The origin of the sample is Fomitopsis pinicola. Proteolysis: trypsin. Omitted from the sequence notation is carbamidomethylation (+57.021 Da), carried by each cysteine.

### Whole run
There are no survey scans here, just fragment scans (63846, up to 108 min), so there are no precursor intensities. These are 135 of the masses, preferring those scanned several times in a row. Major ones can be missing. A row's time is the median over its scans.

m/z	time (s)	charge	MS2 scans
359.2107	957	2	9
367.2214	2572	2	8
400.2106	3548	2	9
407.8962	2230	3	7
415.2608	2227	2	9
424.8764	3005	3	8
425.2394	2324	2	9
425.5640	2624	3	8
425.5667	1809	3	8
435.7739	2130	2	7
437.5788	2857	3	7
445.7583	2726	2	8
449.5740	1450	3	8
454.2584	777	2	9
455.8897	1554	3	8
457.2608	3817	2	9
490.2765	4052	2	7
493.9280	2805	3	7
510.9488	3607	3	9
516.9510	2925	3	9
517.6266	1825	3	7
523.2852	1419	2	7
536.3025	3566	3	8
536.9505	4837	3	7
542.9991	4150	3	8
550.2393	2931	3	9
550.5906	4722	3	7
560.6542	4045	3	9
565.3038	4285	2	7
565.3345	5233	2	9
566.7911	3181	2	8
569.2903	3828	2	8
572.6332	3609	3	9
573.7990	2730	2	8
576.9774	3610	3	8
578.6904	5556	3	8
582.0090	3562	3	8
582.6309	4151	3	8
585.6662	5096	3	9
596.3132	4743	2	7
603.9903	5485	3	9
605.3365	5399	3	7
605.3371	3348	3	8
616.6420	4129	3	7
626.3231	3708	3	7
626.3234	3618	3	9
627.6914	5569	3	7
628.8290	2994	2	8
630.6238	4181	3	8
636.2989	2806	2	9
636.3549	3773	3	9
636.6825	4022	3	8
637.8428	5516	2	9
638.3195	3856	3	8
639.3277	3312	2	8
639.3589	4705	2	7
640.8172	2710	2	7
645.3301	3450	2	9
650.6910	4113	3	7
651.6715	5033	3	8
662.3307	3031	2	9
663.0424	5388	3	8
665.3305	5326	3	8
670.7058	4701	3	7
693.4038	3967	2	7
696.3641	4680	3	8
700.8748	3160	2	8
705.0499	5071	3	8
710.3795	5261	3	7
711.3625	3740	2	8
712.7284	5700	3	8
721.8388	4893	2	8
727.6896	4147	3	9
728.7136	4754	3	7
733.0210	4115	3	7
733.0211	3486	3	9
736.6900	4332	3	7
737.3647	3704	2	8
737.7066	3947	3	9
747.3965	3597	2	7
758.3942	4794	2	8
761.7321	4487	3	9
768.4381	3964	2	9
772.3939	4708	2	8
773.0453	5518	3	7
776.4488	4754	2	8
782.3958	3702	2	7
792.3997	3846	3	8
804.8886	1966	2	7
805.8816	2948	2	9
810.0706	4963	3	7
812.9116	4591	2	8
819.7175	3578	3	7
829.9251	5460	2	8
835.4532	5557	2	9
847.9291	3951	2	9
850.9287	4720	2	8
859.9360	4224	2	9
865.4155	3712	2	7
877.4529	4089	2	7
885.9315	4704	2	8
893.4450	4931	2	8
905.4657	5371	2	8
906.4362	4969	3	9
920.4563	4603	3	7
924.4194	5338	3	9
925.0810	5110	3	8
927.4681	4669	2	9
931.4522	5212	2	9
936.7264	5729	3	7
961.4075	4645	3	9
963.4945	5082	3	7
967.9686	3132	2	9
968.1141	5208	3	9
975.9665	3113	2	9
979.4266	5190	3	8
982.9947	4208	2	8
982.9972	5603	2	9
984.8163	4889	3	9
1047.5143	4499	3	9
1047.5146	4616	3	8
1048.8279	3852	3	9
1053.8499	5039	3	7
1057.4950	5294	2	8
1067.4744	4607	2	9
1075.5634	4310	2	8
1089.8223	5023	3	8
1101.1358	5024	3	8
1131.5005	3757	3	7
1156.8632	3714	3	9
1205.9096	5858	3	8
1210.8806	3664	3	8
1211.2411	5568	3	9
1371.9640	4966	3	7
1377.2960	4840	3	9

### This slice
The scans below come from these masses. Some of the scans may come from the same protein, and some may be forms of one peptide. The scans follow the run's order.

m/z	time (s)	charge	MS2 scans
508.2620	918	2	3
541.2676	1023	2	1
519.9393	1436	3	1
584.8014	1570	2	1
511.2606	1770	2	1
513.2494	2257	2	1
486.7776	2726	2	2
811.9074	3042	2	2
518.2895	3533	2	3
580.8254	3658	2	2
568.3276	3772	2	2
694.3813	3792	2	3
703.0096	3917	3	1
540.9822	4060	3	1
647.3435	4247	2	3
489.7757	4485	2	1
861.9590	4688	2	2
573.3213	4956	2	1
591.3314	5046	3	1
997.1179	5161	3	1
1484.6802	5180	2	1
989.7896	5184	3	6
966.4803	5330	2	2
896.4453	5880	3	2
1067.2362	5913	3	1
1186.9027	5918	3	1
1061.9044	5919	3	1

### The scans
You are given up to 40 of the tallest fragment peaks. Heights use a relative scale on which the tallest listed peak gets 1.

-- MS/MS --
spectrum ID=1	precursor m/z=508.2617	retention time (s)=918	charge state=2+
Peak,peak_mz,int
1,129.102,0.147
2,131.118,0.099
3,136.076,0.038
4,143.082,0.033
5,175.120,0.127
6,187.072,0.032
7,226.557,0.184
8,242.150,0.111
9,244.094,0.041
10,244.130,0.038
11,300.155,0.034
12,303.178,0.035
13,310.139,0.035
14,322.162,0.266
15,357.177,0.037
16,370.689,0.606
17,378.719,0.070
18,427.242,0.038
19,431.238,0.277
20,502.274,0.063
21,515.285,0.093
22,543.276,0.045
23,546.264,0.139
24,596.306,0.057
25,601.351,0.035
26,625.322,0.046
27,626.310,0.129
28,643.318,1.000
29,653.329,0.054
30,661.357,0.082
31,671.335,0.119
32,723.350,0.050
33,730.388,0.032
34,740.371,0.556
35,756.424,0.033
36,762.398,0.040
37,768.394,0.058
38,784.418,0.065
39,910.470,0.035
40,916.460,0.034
Peak annotations:
431.238  y4
129.102  a2
175.120  y1
502.274  y5
916.460  y9
730.388  y7
Top candidate: VGEEVAAANR
Confidence: 0.90

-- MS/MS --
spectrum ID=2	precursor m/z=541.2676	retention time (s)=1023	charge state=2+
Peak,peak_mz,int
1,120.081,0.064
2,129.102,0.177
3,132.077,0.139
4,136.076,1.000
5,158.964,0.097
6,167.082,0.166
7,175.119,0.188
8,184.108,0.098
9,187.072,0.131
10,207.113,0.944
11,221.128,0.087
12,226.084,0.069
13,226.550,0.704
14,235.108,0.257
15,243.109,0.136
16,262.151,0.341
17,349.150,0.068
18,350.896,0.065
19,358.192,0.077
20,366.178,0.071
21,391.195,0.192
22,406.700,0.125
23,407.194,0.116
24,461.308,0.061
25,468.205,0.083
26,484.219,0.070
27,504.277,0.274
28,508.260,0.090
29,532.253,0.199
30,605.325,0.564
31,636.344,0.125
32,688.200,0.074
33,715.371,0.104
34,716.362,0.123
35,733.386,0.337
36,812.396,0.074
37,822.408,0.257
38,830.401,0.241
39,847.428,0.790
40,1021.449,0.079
Peak annotations:
136.076  imm(Y)
207.113  a2
847.428  y7
605.325  y5
262.151  y2
733.386  y6
504.277  y4
235.108  b2
830.401  y7-17
391.195  y3
175.119  y1
243.109  internal NQ
716.362  y6-17
715.371  y6-18
358.192  y6-18(2+)
349.150  b3
Top candidate: AYNQTIESR
Confidence: 0.99

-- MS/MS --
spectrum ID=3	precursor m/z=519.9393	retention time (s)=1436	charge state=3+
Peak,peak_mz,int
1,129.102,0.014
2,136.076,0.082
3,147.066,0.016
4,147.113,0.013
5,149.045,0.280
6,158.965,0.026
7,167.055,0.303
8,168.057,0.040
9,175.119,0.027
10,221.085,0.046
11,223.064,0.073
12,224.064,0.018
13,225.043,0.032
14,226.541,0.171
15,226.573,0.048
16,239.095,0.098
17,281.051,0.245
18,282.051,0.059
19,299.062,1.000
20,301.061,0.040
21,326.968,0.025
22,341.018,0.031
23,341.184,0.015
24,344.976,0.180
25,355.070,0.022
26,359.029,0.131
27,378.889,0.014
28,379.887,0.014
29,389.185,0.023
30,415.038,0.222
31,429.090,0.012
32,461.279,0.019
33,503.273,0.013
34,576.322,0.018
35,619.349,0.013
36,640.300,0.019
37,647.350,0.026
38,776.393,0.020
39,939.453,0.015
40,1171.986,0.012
Peak annotations:
136.076  imm(Y)
175.119  y1
647.350  y6
776.393  y7
461.279  y4
939.453  y8
619.349  b6
Top candidate: HSLPLAYEADSAKR
Confidence: 0.90

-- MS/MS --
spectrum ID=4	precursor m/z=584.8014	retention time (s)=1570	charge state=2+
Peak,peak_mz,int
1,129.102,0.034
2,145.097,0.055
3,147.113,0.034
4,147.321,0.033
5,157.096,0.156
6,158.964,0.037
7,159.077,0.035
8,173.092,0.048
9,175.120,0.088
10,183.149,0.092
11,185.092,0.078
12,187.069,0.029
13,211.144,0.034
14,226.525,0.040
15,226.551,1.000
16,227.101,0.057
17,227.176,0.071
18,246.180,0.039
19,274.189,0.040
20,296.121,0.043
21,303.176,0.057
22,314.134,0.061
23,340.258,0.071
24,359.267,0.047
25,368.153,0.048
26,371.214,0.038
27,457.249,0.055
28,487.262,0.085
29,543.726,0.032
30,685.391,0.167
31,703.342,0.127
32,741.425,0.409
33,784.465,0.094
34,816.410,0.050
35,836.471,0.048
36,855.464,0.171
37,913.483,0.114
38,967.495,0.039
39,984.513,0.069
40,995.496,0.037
Peak annotations:
741.425  y6
855.464  y7
157.096  a2
175.120  y1
185.092  b2
984.513  y8
314.134  b3
296.121  b3-18
274.189  y2
967.495  y8-17
371.214  y6(2+)
Top candidate: SPENPQLEVR
Confidence: 0.99

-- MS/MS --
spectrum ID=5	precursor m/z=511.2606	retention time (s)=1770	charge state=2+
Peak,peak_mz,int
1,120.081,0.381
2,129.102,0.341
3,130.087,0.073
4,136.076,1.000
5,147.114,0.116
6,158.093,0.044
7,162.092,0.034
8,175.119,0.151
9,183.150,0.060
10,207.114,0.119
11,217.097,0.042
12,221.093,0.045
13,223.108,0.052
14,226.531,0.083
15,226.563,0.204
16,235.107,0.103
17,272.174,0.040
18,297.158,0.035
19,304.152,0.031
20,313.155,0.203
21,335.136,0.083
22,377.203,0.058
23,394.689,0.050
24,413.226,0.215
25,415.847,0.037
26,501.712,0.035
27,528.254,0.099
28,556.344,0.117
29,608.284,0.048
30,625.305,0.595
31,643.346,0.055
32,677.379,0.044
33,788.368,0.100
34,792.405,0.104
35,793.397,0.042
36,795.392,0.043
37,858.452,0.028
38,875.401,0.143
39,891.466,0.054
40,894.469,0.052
Peak annotations:
136.076  imm(Y)
129.102  y1-18
875.401  b8
556.344  y5
147.114  y1
335.136  b3
130.087  y1-17
221.093  b2
297.158  internal PAQ
858.452  y8
Top candidate: YGNMPAQLK
Confidence: 0.95

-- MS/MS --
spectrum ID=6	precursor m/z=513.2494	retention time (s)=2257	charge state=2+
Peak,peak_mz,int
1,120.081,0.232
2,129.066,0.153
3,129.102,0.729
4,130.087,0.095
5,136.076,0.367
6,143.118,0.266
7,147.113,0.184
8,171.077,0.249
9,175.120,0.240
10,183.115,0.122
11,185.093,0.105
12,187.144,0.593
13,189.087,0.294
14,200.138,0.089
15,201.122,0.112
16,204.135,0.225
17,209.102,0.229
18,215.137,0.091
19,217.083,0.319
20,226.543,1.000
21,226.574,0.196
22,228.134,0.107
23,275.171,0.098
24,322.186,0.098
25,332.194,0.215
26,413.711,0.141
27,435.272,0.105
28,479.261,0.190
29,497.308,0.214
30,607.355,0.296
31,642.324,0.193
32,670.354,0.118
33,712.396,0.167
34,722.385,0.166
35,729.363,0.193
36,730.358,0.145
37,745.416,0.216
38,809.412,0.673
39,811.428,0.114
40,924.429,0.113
Peak annotations:
809.412  y7
217.083  b2
607.355  y5
189.087  a2
175.120  y1
120.081  imm(F)
722.385  y6
924.429  y8
435.272  y3
322.186  y2
Top candidate: TDSDTALFR
Confidence: 0.99
Probable second peptide in the scan: AKQVIGDPSYFGAGK (3+, m/z 513.27): y1 147.113, b2 200.138, y2 204.135, y3 275.171, y4 332.194, y5 479.261, y6 642.324, b7 712.396

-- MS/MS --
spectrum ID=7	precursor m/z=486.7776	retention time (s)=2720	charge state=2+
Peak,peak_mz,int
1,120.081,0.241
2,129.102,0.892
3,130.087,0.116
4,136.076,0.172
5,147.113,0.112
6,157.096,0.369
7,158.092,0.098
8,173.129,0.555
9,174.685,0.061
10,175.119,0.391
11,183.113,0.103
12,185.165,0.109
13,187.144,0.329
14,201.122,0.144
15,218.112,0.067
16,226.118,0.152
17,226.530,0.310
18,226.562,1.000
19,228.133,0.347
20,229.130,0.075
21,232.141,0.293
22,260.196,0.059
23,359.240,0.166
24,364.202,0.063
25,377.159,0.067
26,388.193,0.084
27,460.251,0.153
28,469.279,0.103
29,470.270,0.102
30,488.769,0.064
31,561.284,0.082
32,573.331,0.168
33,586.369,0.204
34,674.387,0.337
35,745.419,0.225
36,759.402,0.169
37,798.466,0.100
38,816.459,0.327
Peak annotations:
129.102  a2
175.119  y1
157.096  b2
228.133  b3
674.387  y6
816.459  y8
232.141  y2
745.419  y7
573.331  y5
460.251  y4
158.092  y1-17
364.202  y7-18(2+)
Top candidate: GVAATLLDGR
Confidence: 0.99

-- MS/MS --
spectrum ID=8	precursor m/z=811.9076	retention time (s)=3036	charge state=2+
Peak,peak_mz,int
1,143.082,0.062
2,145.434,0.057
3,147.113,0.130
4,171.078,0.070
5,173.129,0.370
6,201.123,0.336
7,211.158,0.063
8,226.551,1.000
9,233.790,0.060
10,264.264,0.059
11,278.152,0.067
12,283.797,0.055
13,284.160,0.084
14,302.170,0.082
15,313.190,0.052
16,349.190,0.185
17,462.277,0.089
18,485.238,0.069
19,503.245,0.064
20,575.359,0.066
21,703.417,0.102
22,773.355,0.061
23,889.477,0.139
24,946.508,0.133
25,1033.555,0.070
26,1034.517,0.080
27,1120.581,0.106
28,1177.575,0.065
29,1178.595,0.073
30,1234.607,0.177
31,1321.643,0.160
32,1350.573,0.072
Peak annotations:
173.129  a2
201.123  b2
349.190  y3
1234.607  y14
1321.643  y15
889.477  y9
946.508  y10
147.113  y1
1120.581  y12
703.417  y7
462.277  y4
284.160  b3-18
302.170  b3
485.238  b6-18
278.152  y2
575.359  y5
1177.575  y13
503.245  b6
Top candidate: SLTSGGSSGGEGALIAMK
Confidence: 0.99

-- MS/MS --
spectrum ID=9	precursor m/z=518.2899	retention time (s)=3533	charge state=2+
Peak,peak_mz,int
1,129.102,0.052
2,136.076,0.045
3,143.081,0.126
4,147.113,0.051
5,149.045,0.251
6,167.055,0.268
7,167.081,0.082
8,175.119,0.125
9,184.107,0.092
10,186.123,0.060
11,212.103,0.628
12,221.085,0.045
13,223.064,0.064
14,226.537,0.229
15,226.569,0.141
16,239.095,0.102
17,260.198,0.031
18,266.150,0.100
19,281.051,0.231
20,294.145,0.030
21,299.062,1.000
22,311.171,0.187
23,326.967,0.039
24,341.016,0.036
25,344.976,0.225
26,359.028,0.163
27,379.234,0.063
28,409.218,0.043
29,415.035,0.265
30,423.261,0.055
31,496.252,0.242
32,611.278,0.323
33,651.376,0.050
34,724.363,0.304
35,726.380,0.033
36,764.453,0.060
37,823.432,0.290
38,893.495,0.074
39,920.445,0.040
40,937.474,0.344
Peak annotations:
143.081  b2
893.495  y7
764.453  y6
423.261  y3
129.102  y1-18
147.113  y1
651.376  y5
136.076  imm(Y)
260.198  y2
Top candidate: AAELDIYLK
Confidence: 0.90

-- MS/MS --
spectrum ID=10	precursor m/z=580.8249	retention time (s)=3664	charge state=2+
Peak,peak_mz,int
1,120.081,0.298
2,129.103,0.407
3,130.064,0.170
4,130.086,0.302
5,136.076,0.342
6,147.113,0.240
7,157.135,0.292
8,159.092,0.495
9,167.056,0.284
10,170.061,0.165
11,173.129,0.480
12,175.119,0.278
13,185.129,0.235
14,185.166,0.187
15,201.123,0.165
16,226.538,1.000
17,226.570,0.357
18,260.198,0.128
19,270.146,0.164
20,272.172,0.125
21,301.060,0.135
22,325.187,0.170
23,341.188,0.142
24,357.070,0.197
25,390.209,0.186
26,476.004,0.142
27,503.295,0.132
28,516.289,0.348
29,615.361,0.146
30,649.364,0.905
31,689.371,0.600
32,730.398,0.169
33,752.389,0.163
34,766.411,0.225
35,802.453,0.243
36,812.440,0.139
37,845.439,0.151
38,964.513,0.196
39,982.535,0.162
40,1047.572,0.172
Peak annotations:
689.371  y6
159.092  imm(W)
173.129  a2
175.119  y1
802.453  y7
390.209  y4
201.123  b2
270.146  b3-18
503.295  y5
Top candidate: LSSAIWLAGSR
Confidence: 0.99

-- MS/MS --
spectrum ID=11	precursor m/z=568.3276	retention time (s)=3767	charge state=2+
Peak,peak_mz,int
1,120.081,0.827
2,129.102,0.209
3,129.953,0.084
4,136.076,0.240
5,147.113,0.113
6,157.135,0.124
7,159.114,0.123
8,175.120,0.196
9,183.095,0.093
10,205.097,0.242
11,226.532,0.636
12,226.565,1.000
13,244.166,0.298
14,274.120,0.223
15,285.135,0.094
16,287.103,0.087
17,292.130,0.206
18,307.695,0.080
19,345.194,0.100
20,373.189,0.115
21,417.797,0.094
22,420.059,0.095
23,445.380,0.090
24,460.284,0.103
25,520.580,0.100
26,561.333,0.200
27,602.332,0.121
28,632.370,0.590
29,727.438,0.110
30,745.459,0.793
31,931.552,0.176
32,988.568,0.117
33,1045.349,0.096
Peak annotations:
120.081  imm(F)
745.459  y7
632.370  y6
205.097  b2
274.120  b3-18
292.130  b3
561.333  y5
175.120  y1
931.552  y9
988.568  y10
373.189  b4-18
727.438  y7-18
460.284  y4
Top candidate: FGSVLATALTR
Confidence: 0.99

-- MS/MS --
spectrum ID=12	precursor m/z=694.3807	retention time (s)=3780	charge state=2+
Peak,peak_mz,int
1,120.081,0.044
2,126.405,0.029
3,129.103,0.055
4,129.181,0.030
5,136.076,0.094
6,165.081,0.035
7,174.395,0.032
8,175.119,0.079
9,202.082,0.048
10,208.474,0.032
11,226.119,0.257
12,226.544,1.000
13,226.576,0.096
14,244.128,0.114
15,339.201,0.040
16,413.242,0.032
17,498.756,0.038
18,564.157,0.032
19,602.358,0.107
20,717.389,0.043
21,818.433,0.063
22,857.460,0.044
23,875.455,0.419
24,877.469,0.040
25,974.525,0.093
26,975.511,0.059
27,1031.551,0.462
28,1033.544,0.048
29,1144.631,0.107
Peak annotations:
1031.551  y11
875.455  y9
226.119  b3-18
244.128  b3
602.358  y6
1144.631  y12
974.525  y10
175.119  y1
818.433  y8
202.082  internal GGS
717.389  y7
339.201  b4-18
Top candidate: GSVLGVGTDLGGSIR
Confidence: 0.99

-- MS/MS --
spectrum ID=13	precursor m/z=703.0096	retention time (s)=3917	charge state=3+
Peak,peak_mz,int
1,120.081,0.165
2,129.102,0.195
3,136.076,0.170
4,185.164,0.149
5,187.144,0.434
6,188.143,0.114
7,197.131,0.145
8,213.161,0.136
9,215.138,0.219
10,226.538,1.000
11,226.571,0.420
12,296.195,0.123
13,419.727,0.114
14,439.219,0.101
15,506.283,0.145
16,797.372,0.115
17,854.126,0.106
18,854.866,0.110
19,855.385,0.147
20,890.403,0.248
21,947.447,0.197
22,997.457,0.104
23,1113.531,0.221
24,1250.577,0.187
Peak annotations:
187.144  a2
890.403  y15(2+)
1113.531  y9
215.138  b2
1250.577  y10
136.076  imm(Y)
506.283  y4
197.131  b2-18
797.372  y13(2+)
854.866  y14(2+)
997.457  y17(2+)
Top candidate: LTLADSQQHSEYLDLMSR
Confidence: 0.90

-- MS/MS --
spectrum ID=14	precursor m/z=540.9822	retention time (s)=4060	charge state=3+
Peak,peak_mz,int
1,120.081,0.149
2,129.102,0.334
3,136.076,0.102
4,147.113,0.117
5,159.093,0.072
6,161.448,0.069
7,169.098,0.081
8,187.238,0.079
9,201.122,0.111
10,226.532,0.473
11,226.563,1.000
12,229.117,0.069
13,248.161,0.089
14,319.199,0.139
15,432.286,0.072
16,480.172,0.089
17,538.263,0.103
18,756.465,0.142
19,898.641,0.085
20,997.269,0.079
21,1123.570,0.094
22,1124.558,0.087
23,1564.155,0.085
Peak annotations:
129.102  y1-18
756.465  y7
319.199  y3
147.113  y1
201.122  a2
538.263  b5
248.161  y2
432.286  y4
229.117  b2
Top candidate: LDTAHILTPNLLATK
Confidence: 0.99

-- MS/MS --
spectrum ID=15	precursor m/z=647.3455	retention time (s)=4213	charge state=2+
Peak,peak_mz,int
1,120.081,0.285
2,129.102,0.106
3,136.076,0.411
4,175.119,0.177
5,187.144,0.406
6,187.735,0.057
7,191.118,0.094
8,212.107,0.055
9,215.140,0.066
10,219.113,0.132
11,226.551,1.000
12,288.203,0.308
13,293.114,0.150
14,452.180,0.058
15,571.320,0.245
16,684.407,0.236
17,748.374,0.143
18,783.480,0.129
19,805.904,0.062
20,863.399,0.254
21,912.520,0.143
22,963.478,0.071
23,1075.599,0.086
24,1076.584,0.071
Peak annotations:
136.076  imm(Y)
288.203  y2
120.081  imm(F)
571.320  y5
684.407  y6
175.119  y1
293.114  internal YE
912.520  y8
219.113  b2
783.480  y7
191.118  a2
Top candidate: FAYEVIPADIR
Confidence: 0.99

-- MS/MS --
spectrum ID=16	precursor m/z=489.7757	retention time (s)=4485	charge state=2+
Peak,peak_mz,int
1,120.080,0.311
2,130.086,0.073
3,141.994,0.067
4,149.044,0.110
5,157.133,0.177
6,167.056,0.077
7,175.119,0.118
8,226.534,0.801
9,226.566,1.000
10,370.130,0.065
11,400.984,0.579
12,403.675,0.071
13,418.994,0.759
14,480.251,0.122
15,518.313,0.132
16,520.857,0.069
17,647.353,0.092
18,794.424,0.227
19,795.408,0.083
Peak annotations:
120.080  imm(F)
794.424  y6
157.133  a2
518.313  y4
175.119  y1
647.353  y5
Top candidate: ALFEIVMR
Confidence: 0.99

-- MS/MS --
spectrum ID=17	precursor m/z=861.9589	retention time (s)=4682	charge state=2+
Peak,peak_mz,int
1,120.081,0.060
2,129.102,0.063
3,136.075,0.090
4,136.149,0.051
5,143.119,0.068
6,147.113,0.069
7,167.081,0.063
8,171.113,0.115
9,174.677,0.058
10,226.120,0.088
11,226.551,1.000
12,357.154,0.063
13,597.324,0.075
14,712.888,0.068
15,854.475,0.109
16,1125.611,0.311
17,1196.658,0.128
Peak annotations:
1125.611  y11
1196.658  y12
171.113  b2
854.475  y8
226.120  internal AGP
597.324  y5
147.113  y1
712.888  y14(2+)
143.119  a2
129.102  y1-18
120.081  imm(F)
Top candidate: VAAGPMAGTLSGLTTFTK
Confidence: 0.90

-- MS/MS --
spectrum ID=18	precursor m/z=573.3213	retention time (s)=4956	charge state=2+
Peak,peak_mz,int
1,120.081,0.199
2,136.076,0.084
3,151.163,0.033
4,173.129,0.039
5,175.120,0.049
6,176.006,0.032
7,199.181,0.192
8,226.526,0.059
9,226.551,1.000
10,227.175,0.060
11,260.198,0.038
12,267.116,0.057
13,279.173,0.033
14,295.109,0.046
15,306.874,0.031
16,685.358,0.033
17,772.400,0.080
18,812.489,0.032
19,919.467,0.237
Peak annotations:
919.467  y7
120.081  imm(F)
199.181  a2
136.076  imm(Y)
772.400  y6
227.175  b2
175.120  y1
Top candidate: LIFSYVFTR
Confidence: 0.99

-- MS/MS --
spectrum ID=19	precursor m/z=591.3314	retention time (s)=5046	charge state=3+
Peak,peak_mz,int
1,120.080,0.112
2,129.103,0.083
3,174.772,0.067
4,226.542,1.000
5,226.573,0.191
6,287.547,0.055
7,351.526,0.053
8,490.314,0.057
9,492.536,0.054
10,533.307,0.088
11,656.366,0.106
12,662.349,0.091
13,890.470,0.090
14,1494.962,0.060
Peak annotations:
656.366  b6
662.349  y6
890.470  y8
533.307  y5
Top candidate: DKEALVLLDLESGTLR
Confidence: 0.90

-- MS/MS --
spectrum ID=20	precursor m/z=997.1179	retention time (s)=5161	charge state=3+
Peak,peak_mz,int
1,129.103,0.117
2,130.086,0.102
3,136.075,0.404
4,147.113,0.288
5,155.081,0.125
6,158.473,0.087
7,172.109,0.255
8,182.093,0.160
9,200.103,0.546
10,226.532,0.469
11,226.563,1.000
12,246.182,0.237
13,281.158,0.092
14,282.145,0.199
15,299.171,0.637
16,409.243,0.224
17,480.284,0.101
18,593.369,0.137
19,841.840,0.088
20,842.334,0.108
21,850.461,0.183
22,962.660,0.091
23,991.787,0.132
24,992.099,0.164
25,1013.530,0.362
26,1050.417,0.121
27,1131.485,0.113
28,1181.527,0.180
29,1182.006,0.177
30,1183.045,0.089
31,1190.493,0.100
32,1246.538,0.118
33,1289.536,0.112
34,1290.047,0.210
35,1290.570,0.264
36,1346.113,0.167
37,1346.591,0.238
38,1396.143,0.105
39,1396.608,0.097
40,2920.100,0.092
Peak annotations:
299.171  b3
200.103  b2
136.075  imm(Y)
1013.530  y8
147.113  y1
172.109  a2
246.182  y2
409.243  y3
1290.047  y23(2+) 13C
282.145  b3-17
850.461  y7
1181.527  y21(2+)
1346.113  y24(2+)
182.093  b2-18
593.369  y5
129.103  y1-18
1289.536  y23(2+)
130.086  y1-17
480.284  y4
281.158  b3-18
Top candidate: QAVLSETGGGDTASCDEYLYQELAYVK plus a sodium ion in place of a proton (+21.982 Da), site not determined
Confidence: 0.40

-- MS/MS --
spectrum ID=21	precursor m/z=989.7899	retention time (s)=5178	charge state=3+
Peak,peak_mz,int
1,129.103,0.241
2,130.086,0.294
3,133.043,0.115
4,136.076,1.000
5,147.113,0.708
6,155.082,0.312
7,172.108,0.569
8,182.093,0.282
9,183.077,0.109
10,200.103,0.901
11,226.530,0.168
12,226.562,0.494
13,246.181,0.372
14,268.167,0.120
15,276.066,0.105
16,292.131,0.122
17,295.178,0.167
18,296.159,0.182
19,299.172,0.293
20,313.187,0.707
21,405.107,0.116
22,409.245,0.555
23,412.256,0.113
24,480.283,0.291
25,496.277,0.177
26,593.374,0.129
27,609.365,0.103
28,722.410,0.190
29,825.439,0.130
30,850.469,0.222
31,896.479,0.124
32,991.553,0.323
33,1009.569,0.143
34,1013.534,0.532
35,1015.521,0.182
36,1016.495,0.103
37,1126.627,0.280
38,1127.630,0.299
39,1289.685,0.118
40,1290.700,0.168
Peak annotations:
136.076  imm(Y)
200.103  b2
147.113  y1
172.108  a2
409.245  y3
1013.534  y8
246.181  y2
1127.630  y9 13C
130.086  y1-17
299.172  b3
480.283  y4
182.093  b2-18
1126.627  y9
129.103  y1-18
850.469  y7
722.410  y6
593.374  y5
292.131  internal YQ
1289.685  y10
405.107  internal CDE
133.043  imm(C(cam))
412.256  b4
183.077  b2-17
276.066  internal CD
Top candidate: QAVLSETGGGDTASCDEYLYQELAYVK
Confidence: 0.99

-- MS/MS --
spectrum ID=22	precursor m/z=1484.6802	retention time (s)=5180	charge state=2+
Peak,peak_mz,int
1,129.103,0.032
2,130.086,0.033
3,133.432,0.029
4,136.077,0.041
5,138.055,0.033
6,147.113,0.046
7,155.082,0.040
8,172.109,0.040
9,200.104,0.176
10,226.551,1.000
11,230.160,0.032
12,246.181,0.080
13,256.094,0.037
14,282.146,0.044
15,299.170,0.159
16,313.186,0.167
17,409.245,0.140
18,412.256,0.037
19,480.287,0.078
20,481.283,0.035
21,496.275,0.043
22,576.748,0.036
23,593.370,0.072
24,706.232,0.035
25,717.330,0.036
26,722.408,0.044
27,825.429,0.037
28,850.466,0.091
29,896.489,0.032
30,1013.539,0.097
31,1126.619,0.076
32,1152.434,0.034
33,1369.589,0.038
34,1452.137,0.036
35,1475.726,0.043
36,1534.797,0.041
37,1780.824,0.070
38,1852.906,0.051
Peak annotations:
200.104  b2
299.170  b3
409.245  y3
1013.539  y8
850.466  y7
246.181  y2
480.287  y4
1126.619  y9
593.370  y5
1780.824  y14
147.113  y1
282.146  b3-17
722.408  y6
136.077  imm(Y)
172.109  a2
412.256  b4
481.283  b5-18
130.086  y1-17
129.103  y1-18
Top candidate: QAVLSETGGGDTASCDEYLYQELAYVK as its M+1 isotope
Confidence: 0.99

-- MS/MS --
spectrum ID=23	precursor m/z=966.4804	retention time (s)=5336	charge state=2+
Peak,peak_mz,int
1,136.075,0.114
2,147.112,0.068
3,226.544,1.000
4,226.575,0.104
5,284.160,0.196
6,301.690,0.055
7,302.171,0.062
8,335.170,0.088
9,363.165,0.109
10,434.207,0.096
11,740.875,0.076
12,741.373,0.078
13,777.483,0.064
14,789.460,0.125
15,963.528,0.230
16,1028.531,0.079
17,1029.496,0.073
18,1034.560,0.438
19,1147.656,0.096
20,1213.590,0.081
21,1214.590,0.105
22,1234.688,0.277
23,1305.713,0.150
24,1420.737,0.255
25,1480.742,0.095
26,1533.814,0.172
Peak annotations: no assignments
Top candidate: no confident match

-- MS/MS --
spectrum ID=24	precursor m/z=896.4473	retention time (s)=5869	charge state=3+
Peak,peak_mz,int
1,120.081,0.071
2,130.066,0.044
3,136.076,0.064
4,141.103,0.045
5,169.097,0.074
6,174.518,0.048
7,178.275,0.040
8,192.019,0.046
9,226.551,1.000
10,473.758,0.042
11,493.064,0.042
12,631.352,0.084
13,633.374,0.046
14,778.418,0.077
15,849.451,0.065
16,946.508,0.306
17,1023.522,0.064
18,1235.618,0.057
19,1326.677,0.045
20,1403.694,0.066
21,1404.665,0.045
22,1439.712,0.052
Peak annotations:
946.508  y8
631.352  y5
778.418  y6
120.081  imm(F)
1403.694  y13
849.451  y7
1235.618  y11
473.758  y8(2+)
Top candidate: IADIVTEWIQDPASSDPAFTVQQR
Confidence: 0.90

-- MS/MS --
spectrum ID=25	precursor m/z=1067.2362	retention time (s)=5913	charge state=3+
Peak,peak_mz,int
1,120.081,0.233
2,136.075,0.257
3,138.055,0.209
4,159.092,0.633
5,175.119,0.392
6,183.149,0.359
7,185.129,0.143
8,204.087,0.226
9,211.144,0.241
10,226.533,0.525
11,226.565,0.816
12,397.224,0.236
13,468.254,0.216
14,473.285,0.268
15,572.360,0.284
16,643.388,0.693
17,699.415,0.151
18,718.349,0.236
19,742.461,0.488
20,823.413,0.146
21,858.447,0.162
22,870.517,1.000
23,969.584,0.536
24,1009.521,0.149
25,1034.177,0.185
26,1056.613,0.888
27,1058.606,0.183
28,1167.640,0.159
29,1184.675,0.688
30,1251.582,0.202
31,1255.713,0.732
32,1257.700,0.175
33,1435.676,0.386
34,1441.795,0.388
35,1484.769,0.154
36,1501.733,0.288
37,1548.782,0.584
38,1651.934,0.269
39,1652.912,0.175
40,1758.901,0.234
Peak annotations:
870.517  y8
1056.613  y10
1255.713  y12
643.388  y6
1184.675  y11
159.092  imm(W)
1548.782  b14
969.584  y9
742.461  y7
175.119  y1
1441.795  y13
1435.676  b13
183.149  internal IP-28
572.360  y5
1651.934  y15
473.285  y4
211.144  internal IP
397.224  internal PIW
718.349  b13(2+)
1758.901  b16
858.447  b8
1167.640  y11-17
1484.769  b14-64
823.413  b15(2+)
185.129  b2
Top candidate: ALLGLM(+15.99)NEPHDLDIPIWAQSVQVAVNAIR
Confidence: 0.99

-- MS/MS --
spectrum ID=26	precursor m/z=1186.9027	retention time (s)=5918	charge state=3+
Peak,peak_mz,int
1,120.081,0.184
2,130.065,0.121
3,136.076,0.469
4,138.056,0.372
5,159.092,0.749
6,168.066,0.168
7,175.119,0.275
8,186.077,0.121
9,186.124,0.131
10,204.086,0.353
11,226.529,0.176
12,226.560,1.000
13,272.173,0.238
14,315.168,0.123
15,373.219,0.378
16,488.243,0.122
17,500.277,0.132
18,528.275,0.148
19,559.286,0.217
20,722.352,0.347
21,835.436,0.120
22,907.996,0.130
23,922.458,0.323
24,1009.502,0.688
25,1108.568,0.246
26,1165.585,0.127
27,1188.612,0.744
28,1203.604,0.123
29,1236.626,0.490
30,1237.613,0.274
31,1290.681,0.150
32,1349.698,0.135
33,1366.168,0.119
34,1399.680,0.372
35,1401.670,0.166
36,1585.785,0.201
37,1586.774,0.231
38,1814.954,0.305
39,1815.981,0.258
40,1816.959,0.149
Peak annotations:
159.092  imm(W)
1009.502  y9
1236.626  y11
136.076  imm(Y)
373.219  y3
1399.680  y12
722.352  y6
922.458  y8
175.119  y1
1108.568  y10
272.173  y2
559.286  y5
1585.785  y13
315.168  internal QVS
488.243  y4
835.436  y7
Top candidate: WNGGIISQGGPTNEQYASLWYQVSSLYADTPR
Confidence: 0.90

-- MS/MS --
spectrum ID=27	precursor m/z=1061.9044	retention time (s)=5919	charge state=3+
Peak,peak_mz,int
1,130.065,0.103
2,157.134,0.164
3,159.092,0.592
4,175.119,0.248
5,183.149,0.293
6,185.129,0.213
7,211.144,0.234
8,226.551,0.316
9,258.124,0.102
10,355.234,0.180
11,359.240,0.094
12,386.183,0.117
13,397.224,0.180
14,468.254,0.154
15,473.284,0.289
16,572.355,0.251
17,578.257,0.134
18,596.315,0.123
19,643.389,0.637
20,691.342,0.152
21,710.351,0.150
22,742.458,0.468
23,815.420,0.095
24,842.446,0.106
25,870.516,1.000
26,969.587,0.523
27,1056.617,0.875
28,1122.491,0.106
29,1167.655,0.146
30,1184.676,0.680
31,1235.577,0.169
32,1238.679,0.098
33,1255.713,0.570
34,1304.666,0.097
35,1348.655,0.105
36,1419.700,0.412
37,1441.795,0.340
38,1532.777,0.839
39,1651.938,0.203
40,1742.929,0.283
Compared with scan 25, the neutral mass is about 16.00 Da lighter. Recurring here: that scan's y7, y8, y9, y10, y11, y12, y13 and y15. Moved by the same mass, divided by the ion's charge: scan 25's b8 to 842.446, b13 to 1419.700, b13(2+) to 710.351, b14 to 1532.777, b15(2+) to 815.420.
Peak annotations:
870.516  y8
1056.617  y10
1532.777  b14
1184.676  y11
643.389  y6
159.092  imm(W)
1255.713  y12
969.587  y9
742.458  y7
1419.700  b13
1441.795  y13
183.149  internal IP-28
473.284  y4
1742.929  b16
572.355  y5
175.119  y1
211.144  internal IP
185.129  b2
1651.938  y15
397.224  internal PIW
355.234  b4
157.134  a2
691.342  internal PHDLDI
710.351  b13(2+)
1167.655  y11-17
578.257  internal PHDLD
596.315  internal PIWAQ
386.183  internal WAQ
842.446  b8
258.124  internal WA
1238.679  y12-17
1304.666  b12
815.420  b15(2+)
359.240  y3
Top candidate: ALLGLMNEPHDLDIPIWAQSVQVAVNAIR
Confidence: 0.99

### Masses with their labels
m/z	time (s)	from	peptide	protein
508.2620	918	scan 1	VGEEVAAANR	Ras-GAP domain-containing protein (S8FR93)
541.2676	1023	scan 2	AYNQTIESR	Uncharacterized protein (S8E2N6)
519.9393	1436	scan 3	HSLPLAYEADSAKR	Ras-GAP domain-containing protein (S8FR93)
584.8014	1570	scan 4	SPENPQLEVR	Fibronectin type-III domain-containing protein (S8F5A7)
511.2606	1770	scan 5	YGNMPAQLK	Flavodoxin-like domain-containing protein (S8FHW4)
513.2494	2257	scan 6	TDSDTALFR	Ras-GAP domain-containing protein (S8FR93)
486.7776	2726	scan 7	GVAATLLDGR	Ras-GAP domain-containing protein (S8FR93)
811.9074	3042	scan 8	SLTSGGSSGGEGALIAMK	amidase (S8EMD2)
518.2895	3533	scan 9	AAELDIYLK	amidase (S8EMD2)
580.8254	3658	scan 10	LSSAIWLAGSR	amidase (S8EMD2)
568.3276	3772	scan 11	FGSVLATALTR	Ras-GAP domain-containing protein (S8FR93)
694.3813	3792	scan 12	GSVLGVGTDLGGSIR	amidase (S8EMD2)
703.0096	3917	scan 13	LTLADSQQHSEYLDLMSR	Ras-GAP domain-containing protein (S8FR93)
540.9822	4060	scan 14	LDTAHILTPNLLATK	Ras-GAP domain-containing protein (S8FR93)
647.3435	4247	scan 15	FAYEVIPADIR	Ras-GAP domain-containing protein (S8FR93)
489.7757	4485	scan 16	ALFEIVMR	Ras-GAP domain-containing protein (S8FR93)
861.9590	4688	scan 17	VAAGPMAGTLSGLTTFTK	amidase (S8EMD2)
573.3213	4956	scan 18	LIFSYVFTR	Ras-GAP domain-containing protein (S8FR93)
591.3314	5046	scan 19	DKEALVLLDLESGTLR	Amidohydrolase-related domain-containing protein (S8FYT3)
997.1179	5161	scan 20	QAVLSETGGGDTASCDEYLYQELAYVK and a sodium ion in place of a proton (+21.982 Da), position not fixed by the fragments (only a guess)	cellulase (S8EA11), if the peptide is right
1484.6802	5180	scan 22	QAVLSETGGGDTASCDEYLYQELAYVK as its M+1 isotope	cellulase (S8EA11)
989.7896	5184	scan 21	QAVLSETGGGDTASCDEYLYQELAYVK	cellulase (S8EA11)
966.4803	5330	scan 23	unlabelled	-
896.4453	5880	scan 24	IADIVTEWIQDPASSDPAFTVQQR	Ras-GAP domain-containing protein (S8FR93)
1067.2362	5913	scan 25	ALLGLM(+15.99)NEPHDLDIPIWAQSVQVAVNAIR	cellulase (S8EA11)
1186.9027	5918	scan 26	WNGGIISQGGPTNEQYASLWYQVSSLYADTPR	cellulase (S8EA11)
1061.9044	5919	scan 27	ALLGLMNEPHDLDIPIWAQSVQVAVNAIR	cellulase (S8EA11)

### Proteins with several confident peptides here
- Scans 1, 3, 6, 7, 11, 13, 14, 15, 16, 18 and 24: 11 peptides of Ras-GAP domain-containing protein (FOMPIDRAFT_149416, S8FR93, Fomitopsis schrenkii). These scans cover residues 491-498, 638-648, 1144-1167, 1270-1292, 1371-1379, 1427-1436, 1653-1670, 1753-1763, 1766-1780 and 2440-2449 of its 2732 residues.
- Scans 8, 9, 10, 12 and 17: 5 peptides of amidase (FOMPIDRAFT_1113035, S8EMD2, Fomitopsis schrenkii). These scans cover residues 107-115, 201-233, 268-285 and 369-379 of its 562 residues.
- Scans 21, 22, 25, 26 and 27: 3 peptides of cellulase (FOMPIDRAFT_115275, S8EA11, Fomitopsis schrenkii). These scans cover residues 119-179 and 260-286 of its 335 residues. Scan 20 may belong here too.